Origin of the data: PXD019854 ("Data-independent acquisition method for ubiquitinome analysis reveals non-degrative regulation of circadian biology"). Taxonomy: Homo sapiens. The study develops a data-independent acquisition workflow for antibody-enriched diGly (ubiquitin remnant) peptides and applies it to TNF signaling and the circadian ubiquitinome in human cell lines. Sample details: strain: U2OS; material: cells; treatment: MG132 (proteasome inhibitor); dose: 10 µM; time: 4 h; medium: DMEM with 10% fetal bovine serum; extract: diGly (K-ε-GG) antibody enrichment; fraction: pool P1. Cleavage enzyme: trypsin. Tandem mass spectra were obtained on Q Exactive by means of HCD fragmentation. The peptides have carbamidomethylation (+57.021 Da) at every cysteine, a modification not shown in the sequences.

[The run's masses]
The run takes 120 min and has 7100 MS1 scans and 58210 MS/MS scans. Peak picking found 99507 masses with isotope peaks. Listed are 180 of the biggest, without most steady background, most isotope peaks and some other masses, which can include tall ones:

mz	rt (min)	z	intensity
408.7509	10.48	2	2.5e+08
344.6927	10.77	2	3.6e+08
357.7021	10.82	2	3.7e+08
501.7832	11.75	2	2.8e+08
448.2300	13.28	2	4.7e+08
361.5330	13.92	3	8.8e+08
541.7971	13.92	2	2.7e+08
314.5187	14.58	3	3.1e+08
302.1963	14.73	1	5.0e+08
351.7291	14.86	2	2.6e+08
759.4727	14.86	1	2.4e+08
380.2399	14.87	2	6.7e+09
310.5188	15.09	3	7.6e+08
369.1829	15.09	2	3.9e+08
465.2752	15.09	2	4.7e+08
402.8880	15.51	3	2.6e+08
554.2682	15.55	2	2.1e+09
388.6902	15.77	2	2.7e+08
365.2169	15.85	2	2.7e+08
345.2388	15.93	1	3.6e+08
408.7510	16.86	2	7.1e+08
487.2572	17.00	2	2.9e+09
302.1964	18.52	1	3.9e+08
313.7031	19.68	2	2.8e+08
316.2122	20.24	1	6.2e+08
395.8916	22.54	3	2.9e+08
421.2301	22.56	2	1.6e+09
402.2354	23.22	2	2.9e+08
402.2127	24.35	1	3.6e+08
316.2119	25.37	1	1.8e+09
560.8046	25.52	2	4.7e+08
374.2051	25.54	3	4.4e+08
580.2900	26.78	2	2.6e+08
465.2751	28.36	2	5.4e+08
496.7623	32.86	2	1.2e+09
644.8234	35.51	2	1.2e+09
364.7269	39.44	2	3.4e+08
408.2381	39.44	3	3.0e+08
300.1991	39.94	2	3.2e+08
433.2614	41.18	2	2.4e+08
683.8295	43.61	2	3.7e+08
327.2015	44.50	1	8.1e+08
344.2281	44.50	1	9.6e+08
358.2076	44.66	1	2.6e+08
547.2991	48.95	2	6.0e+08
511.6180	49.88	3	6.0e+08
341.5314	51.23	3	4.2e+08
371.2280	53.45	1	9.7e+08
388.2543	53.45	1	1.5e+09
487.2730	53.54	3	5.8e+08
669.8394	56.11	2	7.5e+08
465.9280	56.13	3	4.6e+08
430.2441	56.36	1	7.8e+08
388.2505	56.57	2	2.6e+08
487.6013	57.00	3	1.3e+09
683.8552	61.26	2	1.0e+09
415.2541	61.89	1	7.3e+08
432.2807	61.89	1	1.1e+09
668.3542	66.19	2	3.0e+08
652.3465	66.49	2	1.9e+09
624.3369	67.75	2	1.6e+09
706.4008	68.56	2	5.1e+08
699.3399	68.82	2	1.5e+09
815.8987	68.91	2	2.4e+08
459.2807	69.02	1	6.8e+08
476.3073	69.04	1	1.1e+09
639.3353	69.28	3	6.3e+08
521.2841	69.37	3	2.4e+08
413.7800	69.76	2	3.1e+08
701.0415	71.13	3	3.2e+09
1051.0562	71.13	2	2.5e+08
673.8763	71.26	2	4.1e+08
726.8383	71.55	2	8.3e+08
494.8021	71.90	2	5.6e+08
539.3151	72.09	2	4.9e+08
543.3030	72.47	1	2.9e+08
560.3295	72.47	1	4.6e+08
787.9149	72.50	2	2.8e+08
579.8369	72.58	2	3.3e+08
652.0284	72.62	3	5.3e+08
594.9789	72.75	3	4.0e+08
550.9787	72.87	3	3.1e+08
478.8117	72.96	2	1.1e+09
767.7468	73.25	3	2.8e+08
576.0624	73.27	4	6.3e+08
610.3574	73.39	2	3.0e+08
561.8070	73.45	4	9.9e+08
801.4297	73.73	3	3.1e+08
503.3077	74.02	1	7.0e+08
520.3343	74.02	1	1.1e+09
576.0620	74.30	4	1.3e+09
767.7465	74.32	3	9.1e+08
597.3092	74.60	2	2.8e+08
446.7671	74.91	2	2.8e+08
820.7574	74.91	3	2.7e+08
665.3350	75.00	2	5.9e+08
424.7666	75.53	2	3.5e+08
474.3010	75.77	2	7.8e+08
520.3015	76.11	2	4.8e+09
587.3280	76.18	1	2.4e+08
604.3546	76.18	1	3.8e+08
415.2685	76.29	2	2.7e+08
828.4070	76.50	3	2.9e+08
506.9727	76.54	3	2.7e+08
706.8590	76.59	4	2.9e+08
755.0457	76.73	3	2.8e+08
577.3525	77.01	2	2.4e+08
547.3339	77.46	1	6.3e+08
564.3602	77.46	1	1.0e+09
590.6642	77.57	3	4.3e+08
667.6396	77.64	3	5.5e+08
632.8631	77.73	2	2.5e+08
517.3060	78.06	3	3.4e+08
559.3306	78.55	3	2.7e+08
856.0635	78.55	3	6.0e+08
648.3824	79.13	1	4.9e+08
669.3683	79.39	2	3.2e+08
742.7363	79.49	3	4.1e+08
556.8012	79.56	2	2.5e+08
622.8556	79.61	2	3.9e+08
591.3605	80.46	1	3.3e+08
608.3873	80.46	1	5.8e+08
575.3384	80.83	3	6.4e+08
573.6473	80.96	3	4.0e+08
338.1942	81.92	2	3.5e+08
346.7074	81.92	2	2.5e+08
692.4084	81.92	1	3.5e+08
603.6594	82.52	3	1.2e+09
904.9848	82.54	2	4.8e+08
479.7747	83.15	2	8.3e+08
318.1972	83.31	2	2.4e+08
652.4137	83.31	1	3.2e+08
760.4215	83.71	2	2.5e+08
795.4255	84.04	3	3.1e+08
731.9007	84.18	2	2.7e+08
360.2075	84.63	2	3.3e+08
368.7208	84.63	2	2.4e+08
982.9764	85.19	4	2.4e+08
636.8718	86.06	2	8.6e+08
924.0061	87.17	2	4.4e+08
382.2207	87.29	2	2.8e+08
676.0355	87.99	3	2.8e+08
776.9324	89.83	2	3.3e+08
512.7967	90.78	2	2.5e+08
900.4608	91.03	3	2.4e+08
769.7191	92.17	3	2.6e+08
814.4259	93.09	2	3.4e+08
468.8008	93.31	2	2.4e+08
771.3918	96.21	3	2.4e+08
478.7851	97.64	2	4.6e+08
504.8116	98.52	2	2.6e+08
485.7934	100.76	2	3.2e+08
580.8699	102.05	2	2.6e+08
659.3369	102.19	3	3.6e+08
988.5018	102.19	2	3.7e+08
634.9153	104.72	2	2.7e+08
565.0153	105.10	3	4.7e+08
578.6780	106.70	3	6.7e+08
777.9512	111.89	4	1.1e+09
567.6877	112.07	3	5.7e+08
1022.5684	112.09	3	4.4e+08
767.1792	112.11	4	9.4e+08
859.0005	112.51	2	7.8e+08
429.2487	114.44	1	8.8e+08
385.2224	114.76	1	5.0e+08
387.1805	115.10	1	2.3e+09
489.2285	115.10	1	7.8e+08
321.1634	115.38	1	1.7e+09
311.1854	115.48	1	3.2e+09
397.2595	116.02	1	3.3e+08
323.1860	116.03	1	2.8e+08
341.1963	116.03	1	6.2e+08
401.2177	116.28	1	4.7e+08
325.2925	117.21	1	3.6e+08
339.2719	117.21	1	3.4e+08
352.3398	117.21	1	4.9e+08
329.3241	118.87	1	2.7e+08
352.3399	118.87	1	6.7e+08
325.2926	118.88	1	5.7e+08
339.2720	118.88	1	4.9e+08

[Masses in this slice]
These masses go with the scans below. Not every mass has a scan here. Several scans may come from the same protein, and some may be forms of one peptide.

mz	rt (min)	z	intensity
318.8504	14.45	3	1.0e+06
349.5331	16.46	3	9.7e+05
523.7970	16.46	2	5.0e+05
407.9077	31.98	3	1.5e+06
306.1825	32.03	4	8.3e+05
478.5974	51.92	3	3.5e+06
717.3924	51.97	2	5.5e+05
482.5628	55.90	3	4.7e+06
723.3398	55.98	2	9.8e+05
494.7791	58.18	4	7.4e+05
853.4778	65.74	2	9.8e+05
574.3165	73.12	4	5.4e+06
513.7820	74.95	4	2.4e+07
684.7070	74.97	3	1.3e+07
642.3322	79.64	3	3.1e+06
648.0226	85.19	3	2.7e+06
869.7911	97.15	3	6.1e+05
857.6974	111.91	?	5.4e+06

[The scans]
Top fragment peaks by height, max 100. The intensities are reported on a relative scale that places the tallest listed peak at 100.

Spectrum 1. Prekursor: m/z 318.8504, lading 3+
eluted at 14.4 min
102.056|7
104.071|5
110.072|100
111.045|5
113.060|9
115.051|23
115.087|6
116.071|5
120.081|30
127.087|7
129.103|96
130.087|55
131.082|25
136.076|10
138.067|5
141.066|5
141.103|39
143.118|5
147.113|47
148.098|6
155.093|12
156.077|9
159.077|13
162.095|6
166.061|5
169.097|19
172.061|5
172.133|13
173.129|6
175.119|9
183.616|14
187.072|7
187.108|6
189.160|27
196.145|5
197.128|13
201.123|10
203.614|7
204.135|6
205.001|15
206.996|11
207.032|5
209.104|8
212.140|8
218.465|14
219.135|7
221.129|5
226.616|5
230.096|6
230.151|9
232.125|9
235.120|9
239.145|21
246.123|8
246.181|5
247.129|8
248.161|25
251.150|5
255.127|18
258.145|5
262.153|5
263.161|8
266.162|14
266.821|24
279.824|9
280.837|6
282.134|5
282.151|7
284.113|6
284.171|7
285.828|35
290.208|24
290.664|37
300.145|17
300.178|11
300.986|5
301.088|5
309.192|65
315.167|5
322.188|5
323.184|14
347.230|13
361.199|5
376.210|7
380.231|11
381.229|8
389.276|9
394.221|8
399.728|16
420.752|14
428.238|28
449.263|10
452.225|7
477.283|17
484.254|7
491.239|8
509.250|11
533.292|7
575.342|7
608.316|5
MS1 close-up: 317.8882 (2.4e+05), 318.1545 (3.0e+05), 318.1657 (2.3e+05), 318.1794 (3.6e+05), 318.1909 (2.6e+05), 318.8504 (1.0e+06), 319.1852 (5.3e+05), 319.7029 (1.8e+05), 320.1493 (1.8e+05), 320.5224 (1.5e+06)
Marked peaks: y1+ +K (147.113) | y3+ +LS (347.230) | y5+ +EV (575.342) | b3+ +HK[GG]E (509.250) | b3++ (255.127) | b4+ +V (608.316) | y1-H2O+ (129.103) | y1-NH3+ (130.087) | b3-H2O+ (491.239) | b3-H2O++ (246.123) | imm E (102.056) | imm H (110.072)
Proposed sequence: HK[GG]EVLSK (95%)
Protein: Cytoplasmic dynein 1 heavy chain 1 (DYNC1H1, Q14204)

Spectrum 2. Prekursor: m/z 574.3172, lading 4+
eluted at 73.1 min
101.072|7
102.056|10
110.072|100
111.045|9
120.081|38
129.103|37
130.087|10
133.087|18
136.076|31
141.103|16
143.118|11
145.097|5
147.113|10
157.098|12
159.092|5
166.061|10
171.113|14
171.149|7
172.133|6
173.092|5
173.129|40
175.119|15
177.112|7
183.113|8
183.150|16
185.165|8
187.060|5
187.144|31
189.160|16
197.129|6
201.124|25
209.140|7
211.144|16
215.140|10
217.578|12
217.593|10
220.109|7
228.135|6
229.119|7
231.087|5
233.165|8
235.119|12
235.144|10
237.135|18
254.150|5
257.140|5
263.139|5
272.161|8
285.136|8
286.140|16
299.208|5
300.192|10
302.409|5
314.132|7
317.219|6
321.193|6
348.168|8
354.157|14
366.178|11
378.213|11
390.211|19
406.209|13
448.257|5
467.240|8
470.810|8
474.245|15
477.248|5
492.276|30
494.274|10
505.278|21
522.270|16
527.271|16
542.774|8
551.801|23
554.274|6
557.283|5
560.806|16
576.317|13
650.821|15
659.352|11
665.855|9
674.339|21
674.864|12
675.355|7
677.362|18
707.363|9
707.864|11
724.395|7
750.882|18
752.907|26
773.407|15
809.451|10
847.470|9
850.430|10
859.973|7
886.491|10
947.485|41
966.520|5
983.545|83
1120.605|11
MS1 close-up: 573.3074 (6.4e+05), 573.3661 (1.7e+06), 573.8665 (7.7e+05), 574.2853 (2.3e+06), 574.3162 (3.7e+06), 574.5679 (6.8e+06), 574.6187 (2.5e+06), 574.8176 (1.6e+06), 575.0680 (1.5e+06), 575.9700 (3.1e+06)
Marked peaks: y1+ +R (175.119) | y3+ +TN (390.211) | y4+ +H (527.271) | y5+ +F (674.339) | y6+ +V (773.407) | y7+ +L (886.491) | y8+ +P (983.545) | y8++ (492.276) | y9+ +H (1120.605) | y9++ (560.806) | y11++ +EV (674.864) | y12++ +V (724.395) | y13++ +G (752.907) | y14++ +L (809.451) | y15++ +T (859.973) | b2+ +K[GG]Y (406.209) | b3+ +V (505.278) | b4+ +A (576.317) | b5+ +T (677.362) | b7+ +LG (847.470) | y8-NH3+ (966.520) | y9-H2O++ (551.801) | y11-H2O++ (665.855) | b5-H2O+ (659.352) | a2+ (378.213) | GV-CO internal (129.103) | VA-CO internal (143.118) | AT-CO internal (145.097) | GV internal (157.098) | VA internal (171.113) | AT internal (173.092) | PL-CO internal (183.150) | TL-CO internal (187.144) | TL-H2O internal (197.129) | VE-CO internal (201.124) | VH-CO internal (209.140) | PL internal (211.144) | TL internal (215.140) | VE internal (229.119) | HP internal (235.119) | YV-CO internal (235.144) | VH internal (237.135) | VAT-H2O internal (254.150) | FH-CO internal (257.140) | YV internal (263.139) | VAT internal (272.161) | FH internal (285.136) | GVE internal (286.140) | EVH-H2O internal (348.168) | EVH internal (366.178) | imm E (102.056) | imm H (110.072) | imm F (120.081) | imm Y (136.076)
Proposed sequence: K[GG]YVATLGVEVHPLVFHTNR (99%)
Protein: GTP-binding nuclear protein Ran (RAN, P62826)

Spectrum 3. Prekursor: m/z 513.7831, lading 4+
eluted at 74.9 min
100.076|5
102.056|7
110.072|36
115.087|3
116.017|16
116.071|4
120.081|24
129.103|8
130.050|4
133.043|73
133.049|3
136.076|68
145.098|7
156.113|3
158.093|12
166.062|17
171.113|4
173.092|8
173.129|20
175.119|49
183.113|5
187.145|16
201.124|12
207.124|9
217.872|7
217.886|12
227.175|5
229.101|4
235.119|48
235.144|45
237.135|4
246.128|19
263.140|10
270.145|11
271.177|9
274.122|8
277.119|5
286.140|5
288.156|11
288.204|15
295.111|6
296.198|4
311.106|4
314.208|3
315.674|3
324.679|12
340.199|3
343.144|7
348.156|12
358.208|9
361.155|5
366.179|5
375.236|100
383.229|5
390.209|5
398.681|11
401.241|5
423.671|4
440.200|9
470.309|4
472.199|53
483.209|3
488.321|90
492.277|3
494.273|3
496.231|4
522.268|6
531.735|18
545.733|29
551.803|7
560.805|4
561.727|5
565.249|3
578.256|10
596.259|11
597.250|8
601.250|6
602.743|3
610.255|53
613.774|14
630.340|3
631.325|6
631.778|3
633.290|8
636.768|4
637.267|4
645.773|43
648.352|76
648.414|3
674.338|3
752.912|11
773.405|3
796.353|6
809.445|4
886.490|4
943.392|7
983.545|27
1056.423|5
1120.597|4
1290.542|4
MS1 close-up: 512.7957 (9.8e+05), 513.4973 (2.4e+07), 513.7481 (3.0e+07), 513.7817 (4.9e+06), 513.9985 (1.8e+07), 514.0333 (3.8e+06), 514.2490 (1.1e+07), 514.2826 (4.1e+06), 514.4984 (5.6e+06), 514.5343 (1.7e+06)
Relative to scan 2, the neutral mass is about 242.14 Da lighter. Recurring here: scan 2's y6+, y7+, y8+, y8++, y9+, y9++, y13++ and y14++. Moved by the same mass: scan 2's b3+ to 263.140 (b2+ here).
Marked peaks: y1+ +R (175.119) | y3+ +TN (390.209) | y5+ +FH (674.338) | y6+ +V (773.405) | y7+ +L (886.490) | y8+ +P (983.545) | y8++ (492.277) | y9+ +H (1120.597) | y9++ (560.805) | y13++ (752.912) | y14++ +L (809.445) | b2+ +YV (263.140) | y1-NH3+ (158.093) | y9-H2O++ (551.803) | a2+ (235.144) | GVE internal (286.140) | EVH internal (366.179) | imm E (102.056) | imm H (110.072) | imm F (120.081) | imm Y (136.076)
Proposed sequence: YVATLGVEVHPLVFHTNR (99%)
Protein: GTP-binding nuclear protein Ran (RAN, P62826)

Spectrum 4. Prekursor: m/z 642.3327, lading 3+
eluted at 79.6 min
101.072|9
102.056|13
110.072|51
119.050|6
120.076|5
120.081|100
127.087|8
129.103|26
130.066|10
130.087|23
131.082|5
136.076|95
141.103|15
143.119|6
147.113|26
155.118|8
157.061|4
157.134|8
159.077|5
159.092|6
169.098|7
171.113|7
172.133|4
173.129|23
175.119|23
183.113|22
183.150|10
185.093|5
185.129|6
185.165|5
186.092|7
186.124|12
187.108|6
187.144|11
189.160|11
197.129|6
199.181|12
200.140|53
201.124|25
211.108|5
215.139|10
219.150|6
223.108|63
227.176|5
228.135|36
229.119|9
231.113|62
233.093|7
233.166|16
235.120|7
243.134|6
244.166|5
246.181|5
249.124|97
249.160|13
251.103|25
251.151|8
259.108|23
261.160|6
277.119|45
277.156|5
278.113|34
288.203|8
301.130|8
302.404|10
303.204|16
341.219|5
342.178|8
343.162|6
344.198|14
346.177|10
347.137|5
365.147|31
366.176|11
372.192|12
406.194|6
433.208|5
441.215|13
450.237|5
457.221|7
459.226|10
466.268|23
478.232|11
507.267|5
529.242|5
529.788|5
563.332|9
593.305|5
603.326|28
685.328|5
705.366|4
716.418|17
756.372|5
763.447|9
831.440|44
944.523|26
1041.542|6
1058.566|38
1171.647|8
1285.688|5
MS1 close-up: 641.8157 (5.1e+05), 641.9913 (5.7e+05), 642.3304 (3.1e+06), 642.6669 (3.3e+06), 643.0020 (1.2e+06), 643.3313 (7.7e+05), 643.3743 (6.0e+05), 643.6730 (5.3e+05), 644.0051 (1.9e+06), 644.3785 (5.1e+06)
Marked peaks: y1+ +K (147.113) | y2+ +V (246.181) | y3+ +G (303.204) | y4+ +Y (466.268) | y5+ +H (603.326) | y6+ +I (716.418) | y7+ +D (831.440) | y8+ +I (944.523) | y9+ +N (1058.566) | y9++ (529.788) | y10+ +I (1171.647) | y11+ +N (1285.688) | b2+ +EF (277.119) | y1-H2O+ (129.103) | y1-NH3+ (130.087) | y9-NH3+ (1041.542) | b2-H2O+ (259.108) | b3-H2O+ (372.192) | b4-H2O+ (459.226) | a1+ (102.056) | a2+ (249.124) | IS-CO internal (173.129) | IS-H2O internal (183.113) | NI-CO internal (200.140) | IS internal (201.124) | SY-CO internal (223.108) | NI internal (228.135) | ID internal (229.119) | SY-H2O internal (233.093) | FI-CO internal (233.166) | SY internal (251.103) | IH internal (251.151) | FI internal (261.160) | YN internal (278.113) | HY internal (301.130) | INI internal (341.219) | NIN internal (342.178) | NID internal (343.162) | SYN-H2O internal (347.137) | SYN internal (365.147) | DIH internal (366.176) | HYGV internal (457.221) | ISYN internal (478.232) | DIHY internal (529.242) | imm H (110.072) | imm F (120.081) | imm Y (136.076)
Proposed sequence: EFISYNINIDIHYGVK (99%)
Protein: Cytoplasmic dynein 1 heavy chain 1 (DYNC1H1, Q14204)

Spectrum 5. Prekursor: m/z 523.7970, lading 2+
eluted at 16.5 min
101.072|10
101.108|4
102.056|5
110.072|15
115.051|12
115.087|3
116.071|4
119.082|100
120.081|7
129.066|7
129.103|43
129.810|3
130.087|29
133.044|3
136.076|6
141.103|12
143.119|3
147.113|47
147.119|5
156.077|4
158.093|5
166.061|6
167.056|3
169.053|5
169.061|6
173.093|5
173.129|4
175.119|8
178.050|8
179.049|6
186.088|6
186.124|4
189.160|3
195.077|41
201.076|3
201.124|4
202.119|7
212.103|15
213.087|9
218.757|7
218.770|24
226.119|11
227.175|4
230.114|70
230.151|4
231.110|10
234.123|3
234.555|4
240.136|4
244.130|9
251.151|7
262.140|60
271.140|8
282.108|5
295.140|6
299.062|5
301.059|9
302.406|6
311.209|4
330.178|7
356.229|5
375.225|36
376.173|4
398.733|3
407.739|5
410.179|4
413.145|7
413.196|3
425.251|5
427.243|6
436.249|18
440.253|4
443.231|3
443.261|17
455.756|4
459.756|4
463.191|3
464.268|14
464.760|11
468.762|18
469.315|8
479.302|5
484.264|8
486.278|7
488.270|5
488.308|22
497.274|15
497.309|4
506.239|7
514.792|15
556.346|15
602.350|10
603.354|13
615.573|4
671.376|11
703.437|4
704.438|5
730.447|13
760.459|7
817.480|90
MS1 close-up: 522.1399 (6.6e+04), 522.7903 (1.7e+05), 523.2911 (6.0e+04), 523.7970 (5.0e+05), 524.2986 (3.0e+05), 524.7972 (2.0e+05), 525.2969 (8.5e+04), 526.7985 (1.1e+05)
Marked peaks: y1+ +K (147.113) | y2+ +D (262.140) | y3+ +L (375.225) | y4+ +L (488.308) | y5+ +K[GG] (730.447) | y6+ +S (817.480) | b2+ +TQ (230.114) | y1-H2O+ (129.103) | y1-NH3+ (130.087) | y2-H2O+ (244.130) | y7-H2O++ (464.268) | y7-NH3++ (464.760) | b2-H2O+ (212.103) | b2-NH3+ (213.087) | b4-H2O++ (271.140) | a2+ (202.119) | precursor-H2O++ (514.792) | SK[GG]L-H2O internal (425.251) | SK[GG]L internal (443.261) | K[GG]LL internal (469.315) | SK[GG]LL internal (556.346) | imm Q (101.072) | imm K (101.108)
Proposed sequence: TQSK[GG]LLDK (99%)
Protein: Large ribosomal subunit protein bL35m (MRPL35, Q9NZE8)

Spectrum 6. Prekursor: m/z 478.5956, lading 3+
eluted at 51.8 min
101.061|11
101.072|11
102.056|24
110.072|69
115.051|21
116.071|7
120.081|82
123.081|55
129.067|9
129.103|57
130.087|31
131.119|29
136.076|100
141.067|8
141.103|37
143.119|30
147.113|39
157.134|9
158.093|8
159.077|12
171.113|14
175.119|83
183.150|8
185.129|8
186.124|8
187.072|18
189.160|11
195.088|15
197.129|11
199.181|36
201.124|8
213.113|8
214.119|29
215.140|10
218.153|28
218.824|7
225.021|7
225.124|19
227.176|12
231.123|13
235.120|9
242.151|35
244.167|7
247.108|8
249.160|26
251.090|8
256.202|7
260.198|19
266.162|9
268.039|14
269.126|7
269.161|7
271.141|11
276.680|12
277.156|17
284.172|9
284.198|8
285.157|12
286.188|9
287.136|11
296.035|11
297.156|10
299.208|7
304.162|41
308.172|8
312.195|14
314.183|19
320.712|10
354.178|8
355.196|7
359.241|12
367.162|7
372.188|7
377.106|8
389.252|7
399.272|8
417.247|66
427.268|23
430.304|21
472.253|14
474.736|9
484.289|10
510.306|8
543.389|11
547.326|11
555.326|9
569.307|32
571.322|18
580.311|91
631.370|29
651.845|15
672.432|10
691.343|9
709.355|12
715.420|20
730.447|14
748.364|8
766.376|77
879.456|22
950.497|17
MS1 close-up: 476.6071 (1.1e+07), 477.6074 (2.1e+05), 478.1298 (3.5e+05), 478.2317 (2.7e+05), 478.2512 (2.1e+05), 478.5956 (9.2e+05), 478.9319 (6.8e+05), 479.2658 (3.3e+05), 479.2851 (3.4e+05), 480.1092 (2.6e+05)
Marked peaks: y1+ +R (175.119) | y2+ +E (304.162) | y3+ +L (417.247) | y4+ +Y (580.311) | y5+ +E (709.355) | y6+ +G (766.376) | y7+ +L (879.456) | y8+ +A (950.497) | b2+ +IQ (242.151) | b3+ +K[GG] (484.289) | b4+ +A (555.326) | y1-NH3+ (158.093) | y2-NH3+ (287.136) | y5-H2O+ (691.343) | y6-H2O+ (748.364) | y10-H2O++ (651.845) | b2-NH3+ (225.124) | b4-H2O++ (269.161) | K[GG]AL internal (427.268) | imm Q (101.072) | imm E (102.056) | imm Y (136.076)
Proposed sequence: IQK[GG]ALGEYLER (99%)
Protein: Cytoplasmic dynein 1 heavy chain 1 (DYNC1H1, Q14204)

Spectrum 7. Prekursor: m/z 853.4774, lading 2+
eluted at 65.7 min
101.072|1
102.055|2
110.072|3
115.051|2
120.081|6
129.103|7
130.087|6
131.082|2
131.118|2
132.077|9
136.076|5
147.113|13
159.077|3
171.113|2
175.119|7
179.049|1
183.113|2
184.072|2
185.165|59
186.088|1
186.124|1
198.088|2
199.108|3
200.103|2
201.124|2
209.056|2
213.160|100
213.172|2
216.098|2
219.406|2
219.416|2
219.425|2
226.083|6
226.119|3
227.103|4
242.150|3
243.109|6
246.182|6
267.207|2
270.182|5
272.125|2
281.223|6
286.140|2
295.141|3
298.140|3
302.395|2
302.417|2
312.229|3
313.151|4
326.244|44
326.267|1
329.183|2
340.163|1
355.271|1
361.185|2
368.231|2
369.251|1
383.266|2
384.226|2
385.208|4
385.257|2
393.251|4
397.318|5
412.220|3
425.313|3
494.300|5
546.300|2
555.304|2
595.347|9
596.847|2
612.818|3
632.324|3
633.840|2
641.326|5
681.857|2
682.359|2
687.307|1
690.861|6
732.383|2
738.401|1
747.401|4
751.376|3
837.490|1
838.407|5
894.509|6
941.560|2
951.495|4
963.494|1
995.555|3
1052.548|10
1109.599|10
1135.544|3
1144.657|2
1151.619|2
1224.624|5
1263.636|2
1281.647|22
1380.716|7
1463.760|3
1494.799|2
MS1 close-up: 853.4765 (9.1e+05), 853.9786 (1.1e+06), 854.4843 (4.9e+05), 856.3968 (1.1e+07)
Marked peaks: y1+ +K (147.113) | y2+ +V (246.182) | y3+ +F (393.251) | y4+ +T (494.300) | y5+ +T (595.347) | y6+ +K[GG] (837.490) | y7+ +G (894.509) | y8+ +T (995.555) | y10+ +GG (1109.599) | y10++ (555.304) | y11+ +D (1224.624) | y11++ (612.818) | y12+ +G (1281.647) | y12++ (641.326) | y13+ +V (1380.716) | y13++ (690.861) | y14++ +L (747.401) | b2+ +LV (213.160) | b3+ +L (326.244) | b4+ +V (425.313) | y1-H2O+ (129.103) | y1-NH3+ (130.087) | y10-H2O++ (546.300) | y12-H2O+ (1263.636) | y12-H2O++ (632.324) | y13-H2O++ (681.857) | y14-H2O++ (738.401) | a2+ (185.165) | a4+ (397.318) | GG internal (115.051) | GT-CO internal (131.082) | GT internal (159.077) | GGT-H2O internal (198.088) | GGT internal (216.098) | LVG internal (270.182) | VGD internal (272.125) | VLV internal (312.229) | VLVG internal (369.251) | LVGD internal (385.208) | imm F (120.081) | y13-H2O++ iso1 (682.359)
Proposed sequence: LVLVGDGGTGK[GG]TTFVK (99%)
Protein: GTP-binding nuclear protein Ran (RAN, P62826)
Looks chimeric with: NQPTNVTLSSGFVADR, charge 2, m/z 853.43; its peaks: y1+ (175.119) | b2+ (243.109) | b3+ (340.163) | y3+ (361.185) | y7+ (751.376) | y8+ (838.407) | y9+ (951.495) | y14+ (1463.760)

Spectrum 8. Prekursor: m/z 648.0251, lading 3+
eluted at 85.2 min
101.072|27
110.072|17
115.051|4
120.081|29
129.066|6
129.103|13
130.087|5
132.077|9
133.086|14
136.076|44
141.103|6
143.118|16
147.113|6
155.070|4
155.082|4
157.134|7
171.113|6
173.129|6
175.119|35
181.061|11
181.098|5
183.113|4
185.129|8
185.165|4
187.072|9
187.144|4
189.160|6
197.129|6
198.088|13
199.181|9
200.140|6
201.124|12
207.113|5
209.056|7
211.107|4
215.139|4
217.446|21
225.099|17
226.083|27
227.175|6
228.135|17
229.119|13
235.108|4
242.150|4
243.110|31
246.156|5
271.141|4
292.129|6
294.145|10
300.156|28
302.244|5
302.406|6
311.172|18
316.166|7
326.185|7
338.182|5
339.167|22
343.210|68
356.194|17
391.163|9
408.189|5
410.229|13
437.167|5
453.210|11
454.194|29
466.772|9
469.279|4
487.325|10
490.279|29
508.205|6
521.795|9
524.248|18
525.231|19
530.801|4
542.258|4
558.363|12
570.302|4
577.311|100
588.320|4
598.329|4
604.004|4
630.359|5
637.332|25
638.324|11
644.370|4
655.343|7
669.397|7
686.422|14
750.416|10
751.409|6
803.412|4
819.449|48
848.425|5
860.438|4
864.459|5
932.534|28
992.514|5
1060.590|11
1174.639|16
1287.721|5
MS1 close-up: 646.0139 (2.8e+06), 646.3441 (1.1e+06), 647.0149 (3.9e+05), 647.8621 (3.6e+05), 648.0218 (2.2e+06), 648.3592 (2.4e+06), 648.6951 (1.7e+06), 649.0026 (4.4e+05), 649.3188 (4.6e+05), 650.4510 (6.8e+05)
Marked peaks: y1+ +R (175.119) | y2+ +A (246.156) | y3+ +P (343.210) | y4+ +F (490.279) | y5+ +S (577.311) | y6+ +K[GG] (819.449) | y6++ (410.229) | y7+ +L (932.534) | y7++ (466.772) | y8+ +Q (1060.590) | y8++ (530.801) | y9+ +N (1174.639) | y10+ +L (1287.721) | y10++ (644.370) | b2+ +QN (243.110) | b3+ +L (356.194) | b5+ +DA (542.258) | b6+ +L (655.343) | y3-NH3+ (326.185) | y8-H2O++ (521.795) | b2-H2O+ (225.099) | b2-NH3+ (226.083) | b3-H2O+ (338.182) | b3-NH3+ (339.167) | b4-H2O+ (453.210) | b4-NH3+ (454.194) | b5-H2O+ (524.248) | b5-NH3+ (525.231) | b6-H2O+ (637.332) | b7-H2O+ (750.416) | b8-H2O+ (864.459) | b9-H2O+ (992.514) | a1+ (101.072) | AL-CO internal (157.134) | AL internal (185.129) | DA internal (187.072) | LL-CO internal (199.181) | NL-CO internal (200.140) | LD-CO internal (201.124) | SF-CO internal (207.113) | LL internal (227.175) | NL internal (228.135) | LD internal (229.119) | SF internal (235.108) | QL internal (242.150) | LDA internal (300.156) | FPA internal (316.166) | LLNQ internal (469.279) | NQLK[GG] internal (598.329) | imm F (120.081)
Proposed sequence: QNLDALLNQLK[GG]SFPAR (99%)
Protein: Cytoplasmic dynein 1 heavy chain 1 (DYNC1H1, Q14204)

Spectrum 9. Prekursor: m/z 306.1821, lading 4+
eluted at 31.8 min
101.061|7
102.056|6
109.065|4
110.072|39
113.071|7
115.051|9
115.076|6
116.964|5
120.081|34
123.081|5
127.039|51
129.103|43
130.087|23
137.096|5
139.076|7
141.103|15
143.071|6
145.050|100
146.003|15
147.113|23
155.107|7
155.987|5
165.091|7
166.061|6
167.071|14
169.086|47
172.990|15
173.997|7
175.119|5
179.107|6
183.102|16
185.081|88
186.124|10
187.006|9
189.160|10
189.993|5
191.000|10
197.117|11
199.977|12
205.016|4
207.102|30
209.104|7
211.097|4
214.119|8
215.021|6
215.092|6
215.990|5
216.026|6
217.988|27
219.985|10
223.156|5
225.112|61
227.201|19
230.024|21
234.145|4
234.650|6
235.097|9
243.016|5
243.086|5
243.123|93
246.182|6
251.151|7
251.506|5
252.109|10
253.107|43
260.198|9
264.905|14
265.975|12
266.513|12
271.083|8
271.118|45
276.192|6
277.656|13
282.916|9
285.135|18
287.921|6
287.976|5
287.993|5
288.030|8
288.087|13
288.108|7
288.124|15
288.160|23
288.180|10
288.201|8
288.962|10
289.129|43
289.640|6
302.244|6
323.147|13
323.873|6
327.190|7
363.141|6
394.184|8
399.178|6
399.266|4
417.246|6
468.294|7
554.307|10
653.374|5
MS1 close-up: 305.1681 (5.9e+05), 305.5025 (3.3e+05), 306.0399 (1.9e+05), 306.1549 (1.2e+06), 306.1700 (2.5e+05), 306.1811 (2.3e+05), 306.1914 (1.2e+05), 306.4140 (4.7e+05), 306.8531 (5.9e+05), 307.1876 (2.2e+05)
Marked peaks: y1+ +R (175.119) | y2+ +L (288.201) | y3+ +E (417.246) | y4+ +H (554.307) | y4++ (277.656) | y5+ +V (653.374) | y5++ (327.190) | imm E (102.056) | imm H (110.072)
Proposed sequence: IK[GG]NVVHELR (90%)
Protein: Cytoplasmic dynein 1 heavy chain 1 (DYNC1H1, Q14204)

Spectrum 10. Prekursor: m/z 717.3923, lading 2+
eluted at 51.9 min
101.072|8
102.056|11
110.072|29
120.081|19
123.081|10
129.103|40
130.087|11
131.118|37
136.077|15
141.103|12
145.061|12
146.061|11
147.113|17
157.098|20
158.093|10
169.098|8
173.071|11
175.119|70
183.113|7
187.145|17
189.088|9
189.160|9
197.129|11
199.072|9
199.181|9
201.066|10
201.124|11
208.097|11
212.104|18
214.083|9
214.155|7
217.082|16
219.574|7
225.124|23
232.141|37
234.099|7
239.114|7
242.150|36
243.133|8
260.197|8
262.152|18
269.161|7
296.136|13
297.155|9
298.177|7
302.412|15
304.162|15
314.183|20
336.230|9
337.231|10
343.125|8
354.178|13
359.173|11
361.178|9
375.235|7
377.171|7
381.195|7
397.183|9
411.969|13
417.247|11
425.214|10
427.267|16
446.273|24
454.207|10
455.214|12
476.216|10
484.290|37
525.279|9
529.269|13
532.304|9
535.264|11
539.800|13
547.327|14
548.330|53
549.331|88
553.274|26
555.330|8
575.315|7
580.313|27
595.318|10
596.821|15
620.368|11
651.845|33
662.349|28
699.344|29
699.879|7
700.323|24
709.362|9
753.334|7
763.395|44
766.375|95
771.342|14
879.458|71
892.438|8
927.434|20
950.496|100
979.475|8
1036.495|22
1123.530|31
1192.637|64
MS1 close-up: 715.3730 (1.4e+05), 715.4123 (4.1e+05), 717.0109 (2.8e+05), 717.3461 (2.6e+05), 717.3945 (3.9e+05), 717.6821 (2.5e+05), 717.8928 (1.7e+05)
Same neutral mass as scan 6, at another charge and at about the same time. The peaks in common include that scan's b4+, y1+, y2+, y3+, y4+, y6+, y7+ and y8+.
Marked peaks: y1+ +R (175.119) | y2+ +E (304.162) | y3+ +L (417.247) | y4+ +Y (580.313) | y6+ +GE (766.375) | y7+ +L (879.458) | y8+ +A (950.496) | y9+ +K[GG] (1192.637) | y9++ (596.821) | b2+ +IQ (242.150) | b3+ +K[GG] (484.290) | b4+ +A (555.330) | y1-NH3+ (158.093) | y10-H2O++ (651.845) | b2-NH3+ (225.124) | a2+ (214.155) | K[GG]AL internal (427.267) | imm Q (101.072) | imm E (102.056) | imm Y (136.077)
Proposed sequence: IQK[GG]ALGEYLER (99%)
Protein: Cytoplasmic dynein 1 heavy chain 1 (DYNC1H1, Q14204)

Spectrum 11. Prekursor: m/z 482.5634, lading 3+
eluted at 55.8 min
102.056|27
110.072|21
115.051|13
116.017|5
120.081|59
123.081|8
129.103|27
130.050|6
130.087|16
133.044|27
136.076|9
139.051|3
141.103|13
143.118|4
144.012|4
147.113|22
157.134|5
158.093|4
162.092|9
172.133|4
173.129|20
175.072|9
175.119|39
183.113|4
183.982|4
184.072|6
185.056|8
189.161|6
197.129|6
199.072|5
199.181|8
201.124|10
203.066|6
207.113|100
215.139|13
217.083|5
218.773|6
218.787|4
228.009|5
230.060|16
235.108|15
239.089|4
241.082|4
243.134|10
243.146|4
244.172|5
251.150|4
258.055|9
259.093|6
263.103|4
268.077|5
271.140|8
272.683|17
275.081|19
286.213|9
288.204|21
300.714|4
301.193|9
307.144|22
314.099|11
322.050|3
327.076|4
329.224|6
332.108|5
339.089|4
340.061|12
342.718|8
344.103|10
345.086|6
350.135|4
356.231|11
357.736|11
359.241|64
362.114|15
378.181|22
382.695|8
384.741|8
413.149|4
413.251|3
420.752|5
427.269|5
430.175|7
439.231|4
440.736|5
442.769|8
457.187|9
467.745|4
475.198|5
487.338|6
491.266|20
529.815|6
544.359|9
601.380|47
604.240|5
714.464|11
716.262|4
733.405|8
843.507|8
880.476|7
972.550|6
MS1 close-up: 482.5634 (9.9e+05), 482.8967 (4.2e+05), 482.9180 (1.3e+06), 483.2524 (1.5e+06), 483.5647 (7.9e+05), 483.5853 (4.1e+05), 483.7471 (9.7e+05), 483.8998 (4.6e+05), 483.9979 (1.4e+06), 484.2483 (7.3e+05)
Marked peaks: y1+ +K (147.113) | y2+ +C (307.144) | y3+ +A (378.181) | y4+ +L (491.266) | y5+ +K[GG] (733.405) | y6+ +F (880.476) | y6++ (440.736) | b2+ +SF (235.108) | b3+ +D (350.135) | y1-H2O+ (129.103) | y1-NH3+ (130.087) | a2+ (207.113) | DSE-H2O internal (314.099) | DSE internal (332.108) | K[GG]LA internal (427.269) | imm E (102.056) | imm F (120.081) | imm C(cam) (133.044)
Proposed sequence: SFDSEFK[GG]LACK (99%)
Protein: Cytoplasmic dynein 1 heavy chain 1 (DYNC1H1, Q14204)

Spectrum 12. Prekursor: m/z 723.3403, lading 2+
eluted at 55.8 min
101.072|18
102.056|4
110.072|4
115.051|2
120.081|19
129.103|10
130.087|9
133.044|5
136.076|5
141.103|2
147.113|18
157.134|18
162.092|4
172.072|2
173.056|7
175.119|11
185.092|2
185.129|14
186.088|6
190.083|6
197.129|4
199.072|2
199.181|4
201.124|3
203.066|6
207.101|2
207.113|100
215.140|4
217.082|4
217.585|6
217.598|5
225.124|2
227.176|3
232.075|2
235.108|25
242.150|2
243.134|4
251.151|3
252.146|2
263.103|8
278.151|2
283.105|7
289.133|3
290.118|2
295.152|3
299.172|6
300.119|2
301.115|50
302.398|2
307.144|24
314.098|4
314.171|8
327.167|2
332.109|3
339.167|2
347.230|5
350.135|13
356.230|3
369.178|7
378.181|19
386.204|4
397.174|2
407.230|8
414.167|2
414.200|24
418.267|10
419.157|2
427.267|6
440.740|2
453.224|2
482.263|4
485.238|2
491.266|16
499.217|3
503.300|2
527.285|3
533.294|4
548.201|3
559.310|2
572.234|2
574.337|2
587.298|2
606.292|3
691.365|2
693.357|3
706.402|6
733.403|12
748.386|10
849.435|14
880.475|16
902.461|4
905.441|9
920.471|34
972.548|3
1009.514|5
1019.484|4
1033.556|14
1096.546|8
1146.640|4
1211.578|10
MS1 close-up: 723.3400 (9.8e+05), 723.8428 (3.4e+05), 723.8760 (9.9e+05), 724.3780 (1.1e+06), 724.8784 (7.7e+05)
The same neutral mass as scan 11, at another charge and at about the same time. Recurring here: that scan's b3+, y1+, y2+, y3+, y4+, y5+, y6+ and y6++.
Marked peaks: y1+ +K (147.113) | y2+ +C (307.144) | y3+ +A (378.181) | y4+ +L (491.266) | y5+ +K[GG] (733.403) | y6+ +F (880.475) | y6++ (440.740) | y7+ +E (1009.514) | y8+ +S (1096.546) | y9+ +D (1211.578) | y9++ (606.292) | b2+ +SF (235.108) | b3+ +D (350.135) | y1-H2O+ (129.103) | y1-NH3+ (130.087) | y2-H2O+ (289.133) | y2-NH3+ (290.118) | b4-H2O+ (419.157) | b5-H2O+ (548.201) | a2+ (207.113) | DSE-H2O internal (314.098) | DSE internal (332.109) | K[GG]LA internal (427.267) | FK[GG]L internal (503.300) | FK[GG]LA internal (574.337) | K[GG]LAC internal (587.298) | imm E (102.056) | imm F (120.081) | imm C(cam) (133.044)
Proposed sequence: SFDSEFK[GG]LACK (99%)
Protein: Cytoplasmic dynein 1 heavy chain 1 (DYNC1H1, Q14204)

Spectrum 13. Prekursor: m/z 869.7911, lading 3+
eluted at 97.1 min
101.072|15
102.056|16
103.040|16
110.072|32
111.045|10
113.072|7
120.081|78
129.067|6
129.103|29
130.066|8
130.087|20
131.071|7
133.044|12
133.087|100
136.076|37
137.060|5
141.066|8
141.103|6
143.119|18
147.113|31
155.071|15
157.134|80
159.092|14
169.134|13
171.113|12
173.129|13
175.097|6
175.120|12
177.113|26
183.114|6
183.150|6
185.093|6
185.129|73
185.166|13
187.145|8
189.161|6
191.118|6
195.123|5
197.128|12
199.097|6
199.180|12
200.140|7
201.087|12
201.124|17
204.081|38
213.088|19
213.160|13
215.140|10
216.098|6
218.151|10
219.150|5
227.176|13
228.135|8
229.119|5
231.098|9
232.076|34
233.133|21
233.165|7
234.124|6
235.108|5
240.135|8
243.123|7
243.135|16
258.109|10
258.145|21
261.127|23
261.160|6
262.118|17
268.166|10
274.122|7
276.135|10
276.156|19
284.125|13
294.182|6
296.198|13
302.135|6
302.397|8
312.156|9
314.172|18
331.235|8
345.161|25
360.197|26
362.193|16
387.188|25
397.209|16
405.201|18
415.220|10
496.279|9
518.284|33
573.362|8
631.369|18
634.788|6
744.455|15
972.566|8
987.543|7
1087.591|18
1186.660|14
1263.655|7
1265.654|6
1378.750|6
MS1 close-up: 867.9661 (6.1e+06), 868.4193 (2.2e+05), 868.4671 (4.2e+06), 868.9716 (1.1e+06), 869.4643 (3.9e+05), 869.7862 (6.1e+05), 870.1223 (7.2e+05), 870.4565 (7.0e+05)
Marked peaks: y1+ +K (147.113) | y2+ +E (276.156) | y3+ +E (405.201) | y4+ +I (518.284) | y5+ +I (631.369) | y6+ +L (744.455) | y8+ +DL (972.566) | y9+ +D (1087.591) | y10+ +V (1186.660) | b2+ +LA (185.129) | b3+ +E (314.172) | b4+ +T (415.220) | y1-H2O+ (129.103) | y1-NH3+ (130.087) | y2-H2O+ (258.145) | y3-H2O+ (387.188) | b4-H2O+ (397.209) | b5-H2O+ (496.279) | a2+ (157.134) | AET-H2O internal (284.125) | AET internal (302.135) | imm Q (101.072) | imm E (102.056) | imm F (120.081)
Proposed sequence: LAETVFNFQEK[GG]VDDLLIIEEK (99%)
Protein: Cytoplasmic dynein 1 heavy chain 1 (DYNC1H1, Q14204)

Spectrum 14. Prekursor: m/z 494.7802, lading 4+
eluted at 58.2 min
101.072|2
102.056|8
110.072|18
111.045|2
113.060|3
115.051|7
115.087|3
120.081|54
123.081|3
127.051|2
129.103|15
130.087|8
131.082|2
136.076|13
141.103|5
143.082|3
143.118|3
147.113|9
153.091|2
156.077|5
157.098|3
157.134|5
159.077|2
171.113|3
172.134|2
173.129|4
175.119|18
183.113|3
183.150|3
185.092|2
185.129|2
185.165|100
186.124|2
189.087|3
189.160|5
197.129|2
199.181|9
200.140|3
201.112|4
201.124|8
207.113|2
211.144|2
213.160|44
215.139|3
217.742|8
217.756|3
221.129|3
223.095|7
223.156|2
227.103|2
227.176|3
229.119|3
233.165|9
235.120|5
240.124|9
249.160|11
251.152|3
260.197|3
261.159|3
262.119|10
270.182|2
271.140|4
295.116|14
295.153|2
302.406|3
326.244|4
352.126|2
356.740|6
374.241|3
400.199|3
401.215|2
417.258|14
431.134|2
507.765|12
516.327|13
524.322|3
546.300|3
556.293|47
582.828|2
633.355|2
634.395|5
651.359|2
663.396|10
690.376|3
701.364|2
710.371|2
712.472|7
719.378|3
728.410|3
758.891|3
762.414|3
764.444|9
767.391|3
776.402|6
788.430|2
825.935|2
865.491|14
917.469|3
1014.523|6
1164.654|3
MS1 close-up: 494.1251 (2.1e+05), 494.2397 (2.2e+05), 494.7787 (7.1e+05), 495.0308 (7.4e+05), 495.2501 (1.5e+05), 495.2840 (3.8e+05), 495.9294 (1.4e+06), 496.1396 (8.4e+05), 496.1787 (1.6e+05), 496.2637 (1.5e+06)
Relative to scan 7, the neutral mass is about 270.15 Da heavier. Recurring here: that scan's b2+ and b3+. Shifted by that mass: that scan's y1+ to 417.258 (y2+ here), y2+ to 516.327 (y3+ here), y3+ to 663.396 (y4+ here), y4+ to 764.444 (y5+ here), y5+ to 865.491 (y6+ here).
Marked peaks: y1+ +R (175.119) | y2+ +K[GG] (417.258) | y3+ +V (516.327) | y4+ +F (663.396) | y5+ +T (764.444) | y6+ +T (865.491) | y8+ +GK[GG] (1164.654) | y8++ (582.828) | y9++ +T (633.355) | y11++ +GG (690.376) | y13++ +GD (776.402) | y14++ +V (825.935) | b2+ +LV (213.160) | b3+ +L (326.244) | y13-H2O++ (767.391) | a2+ (185.165) | GG internal (115.051) | VG-CO internal (129.103) | GT-CO internal (131.082) | VG internal (157.098) | GT internal (159.077) | LVG internal (270.182) | TGK[GG] internal (401.215) | imm F (120.081)
Proposed sequence: LVLVGDGGTGK[GG]TTFVK[GG]R (70%)
Protein: GTP-binding nuclear protein Ran (RAN, P62826), if the peptide is right

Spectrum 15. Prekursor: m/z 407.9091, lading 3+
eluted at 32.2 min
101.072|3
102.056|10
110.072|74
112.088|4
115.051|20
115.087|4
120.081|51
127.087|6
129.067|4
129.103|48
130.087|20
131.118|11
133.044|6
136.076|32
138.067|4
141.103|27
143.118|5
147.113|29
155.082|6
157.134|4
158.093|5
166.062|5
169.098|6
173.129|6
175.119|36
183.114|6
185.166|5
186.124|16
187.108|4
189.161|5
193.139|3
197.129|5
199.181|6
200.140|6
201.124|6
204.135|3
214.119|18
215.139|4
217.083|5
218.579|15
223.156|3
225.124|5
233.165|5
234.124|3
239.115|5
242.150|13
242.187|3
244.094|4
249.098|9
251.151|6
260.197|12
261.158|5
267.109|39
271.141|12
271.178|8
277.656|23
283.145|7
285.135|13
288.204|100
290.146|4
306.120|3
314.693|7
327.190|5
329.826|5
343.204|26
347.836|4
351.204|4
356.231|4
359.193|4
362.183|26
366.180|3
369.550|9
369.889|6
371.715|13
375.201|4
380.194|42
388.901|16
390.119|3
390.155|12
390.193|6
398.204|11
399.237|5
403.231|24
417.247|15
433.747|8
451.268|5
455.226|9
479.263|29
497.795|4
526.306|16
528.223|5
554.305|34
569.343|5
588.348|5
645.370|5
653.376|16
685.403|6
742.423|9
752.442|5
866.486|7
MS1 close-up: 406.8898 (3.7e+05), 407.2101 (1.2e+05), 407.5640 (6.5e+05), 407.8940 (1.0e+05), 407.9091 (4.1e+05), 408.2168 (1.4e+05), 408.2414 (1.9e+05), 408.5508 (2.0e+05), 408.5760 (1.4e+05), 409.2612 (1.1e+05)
The same neutral mass as scan 9, at another charge and at about the same time. The peaks in common include scan 9's y1+, y2+, y3+, y4+, y4++, y5+ and y5++.
Marked peaks: y1+ +R (175.119) | y2+ +L (288.204) | y3+ +E (417.247) | y4+ +H (554.305) | y4++ (277.656) | y5+ +V (653.376) | y5++ (327.190) | y6+ +V (752.442) | y7+ +N (866.486) | y7++ (433.747) | b2+ +IK[GG] (356.231) | b4+ +NV (569.343) | y1-NH3+ (158.093) | y2-NH3+ (271.178) | y3-H2O+ (399.237) | HEL-H2O internal (362.183) | VHE internal (366.180) | HEL internal (380.194) | VHEL internal (479.263) | imm E (102.056) | imm H (110.072) | imm R-NH3 (112.088)
Proposed sequence: IK[GG]NVVHELR (99%)
Protein: Cytoplasmic dynein 1 heavy chain 1 (DYNC1H1, Q14204)

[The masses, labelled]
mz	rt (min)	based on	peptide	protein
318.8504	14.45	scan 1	HK[GG]EVLSK	DYNC1H1
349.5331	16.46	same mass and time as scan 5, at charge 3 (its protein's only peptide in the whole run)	TQSK[GG]LLDK	MRPL35 (rests on one peptide)
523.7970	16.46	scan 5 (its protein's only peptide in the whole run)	TQSK[GG]LLDK	MRPL35 (rests on one peptide)
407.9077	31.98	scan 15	IK[GG]NVVHELR	DYNC1H1
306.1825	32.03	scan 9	IK[GG]NVVHELR	DYNC1H1
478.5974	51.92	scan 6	IQK[GG]ALGEYLER	DYNC1H1
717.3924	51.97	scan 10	IQK[GG]ALGEYLER	DYNC1H1
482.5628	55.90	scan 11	SFDSEFK[GG]LACK	DYNC1H1
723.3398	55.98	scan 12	SFDSEFK[GG]LACK	DYNC1H1
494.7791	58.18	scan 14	LVLVGDGGTGK[GG]TTFVK[GG]R (uncertain)	RAN, if the peptide is right
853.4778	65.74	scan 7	LVLVGDGGTGK[GG]TTFVK	RAN
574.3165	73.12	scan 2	K[GG]YVATLGVEVHPLVFHTNR	RAN
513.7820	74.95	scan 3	YVATLGVEVHPLVFHTNR	RAN
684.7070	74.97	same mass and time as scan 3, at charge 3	YVATLGVEVHPLVFHTNR	RAN
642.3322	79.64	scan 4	EFISYNINIDIHYGVK	DYNC1H1
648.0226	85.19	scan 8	QNLDALLNQLK[GG]SFPAR	DYNC1H1
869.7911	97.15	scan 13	LAETVFNFQEK[GG]VDDLLIIEEK	DYNC1H1
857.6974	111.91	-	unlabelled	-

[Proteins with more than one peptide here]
- Scans 1, 4, 6, 8, 9, 10, 11, 12, 13 and 15: 7 peptides of Cytoplasmic dynein 1 heavy chain 1 (DYNC1H1, Q14204). These scans cover residues 97-112, 836-856, 955-963, 1124-1130, 1361-1376, 1611-1621 and 4277-4287 of its 4646 residues.
- Scans 2, 3 and 7: 3 peptides of GTP-binding nuclear protein Ran (RAN, P62826). These scans cover residues 13-28 and 38-56 of its 216 residues. Scan 14 may belong here too.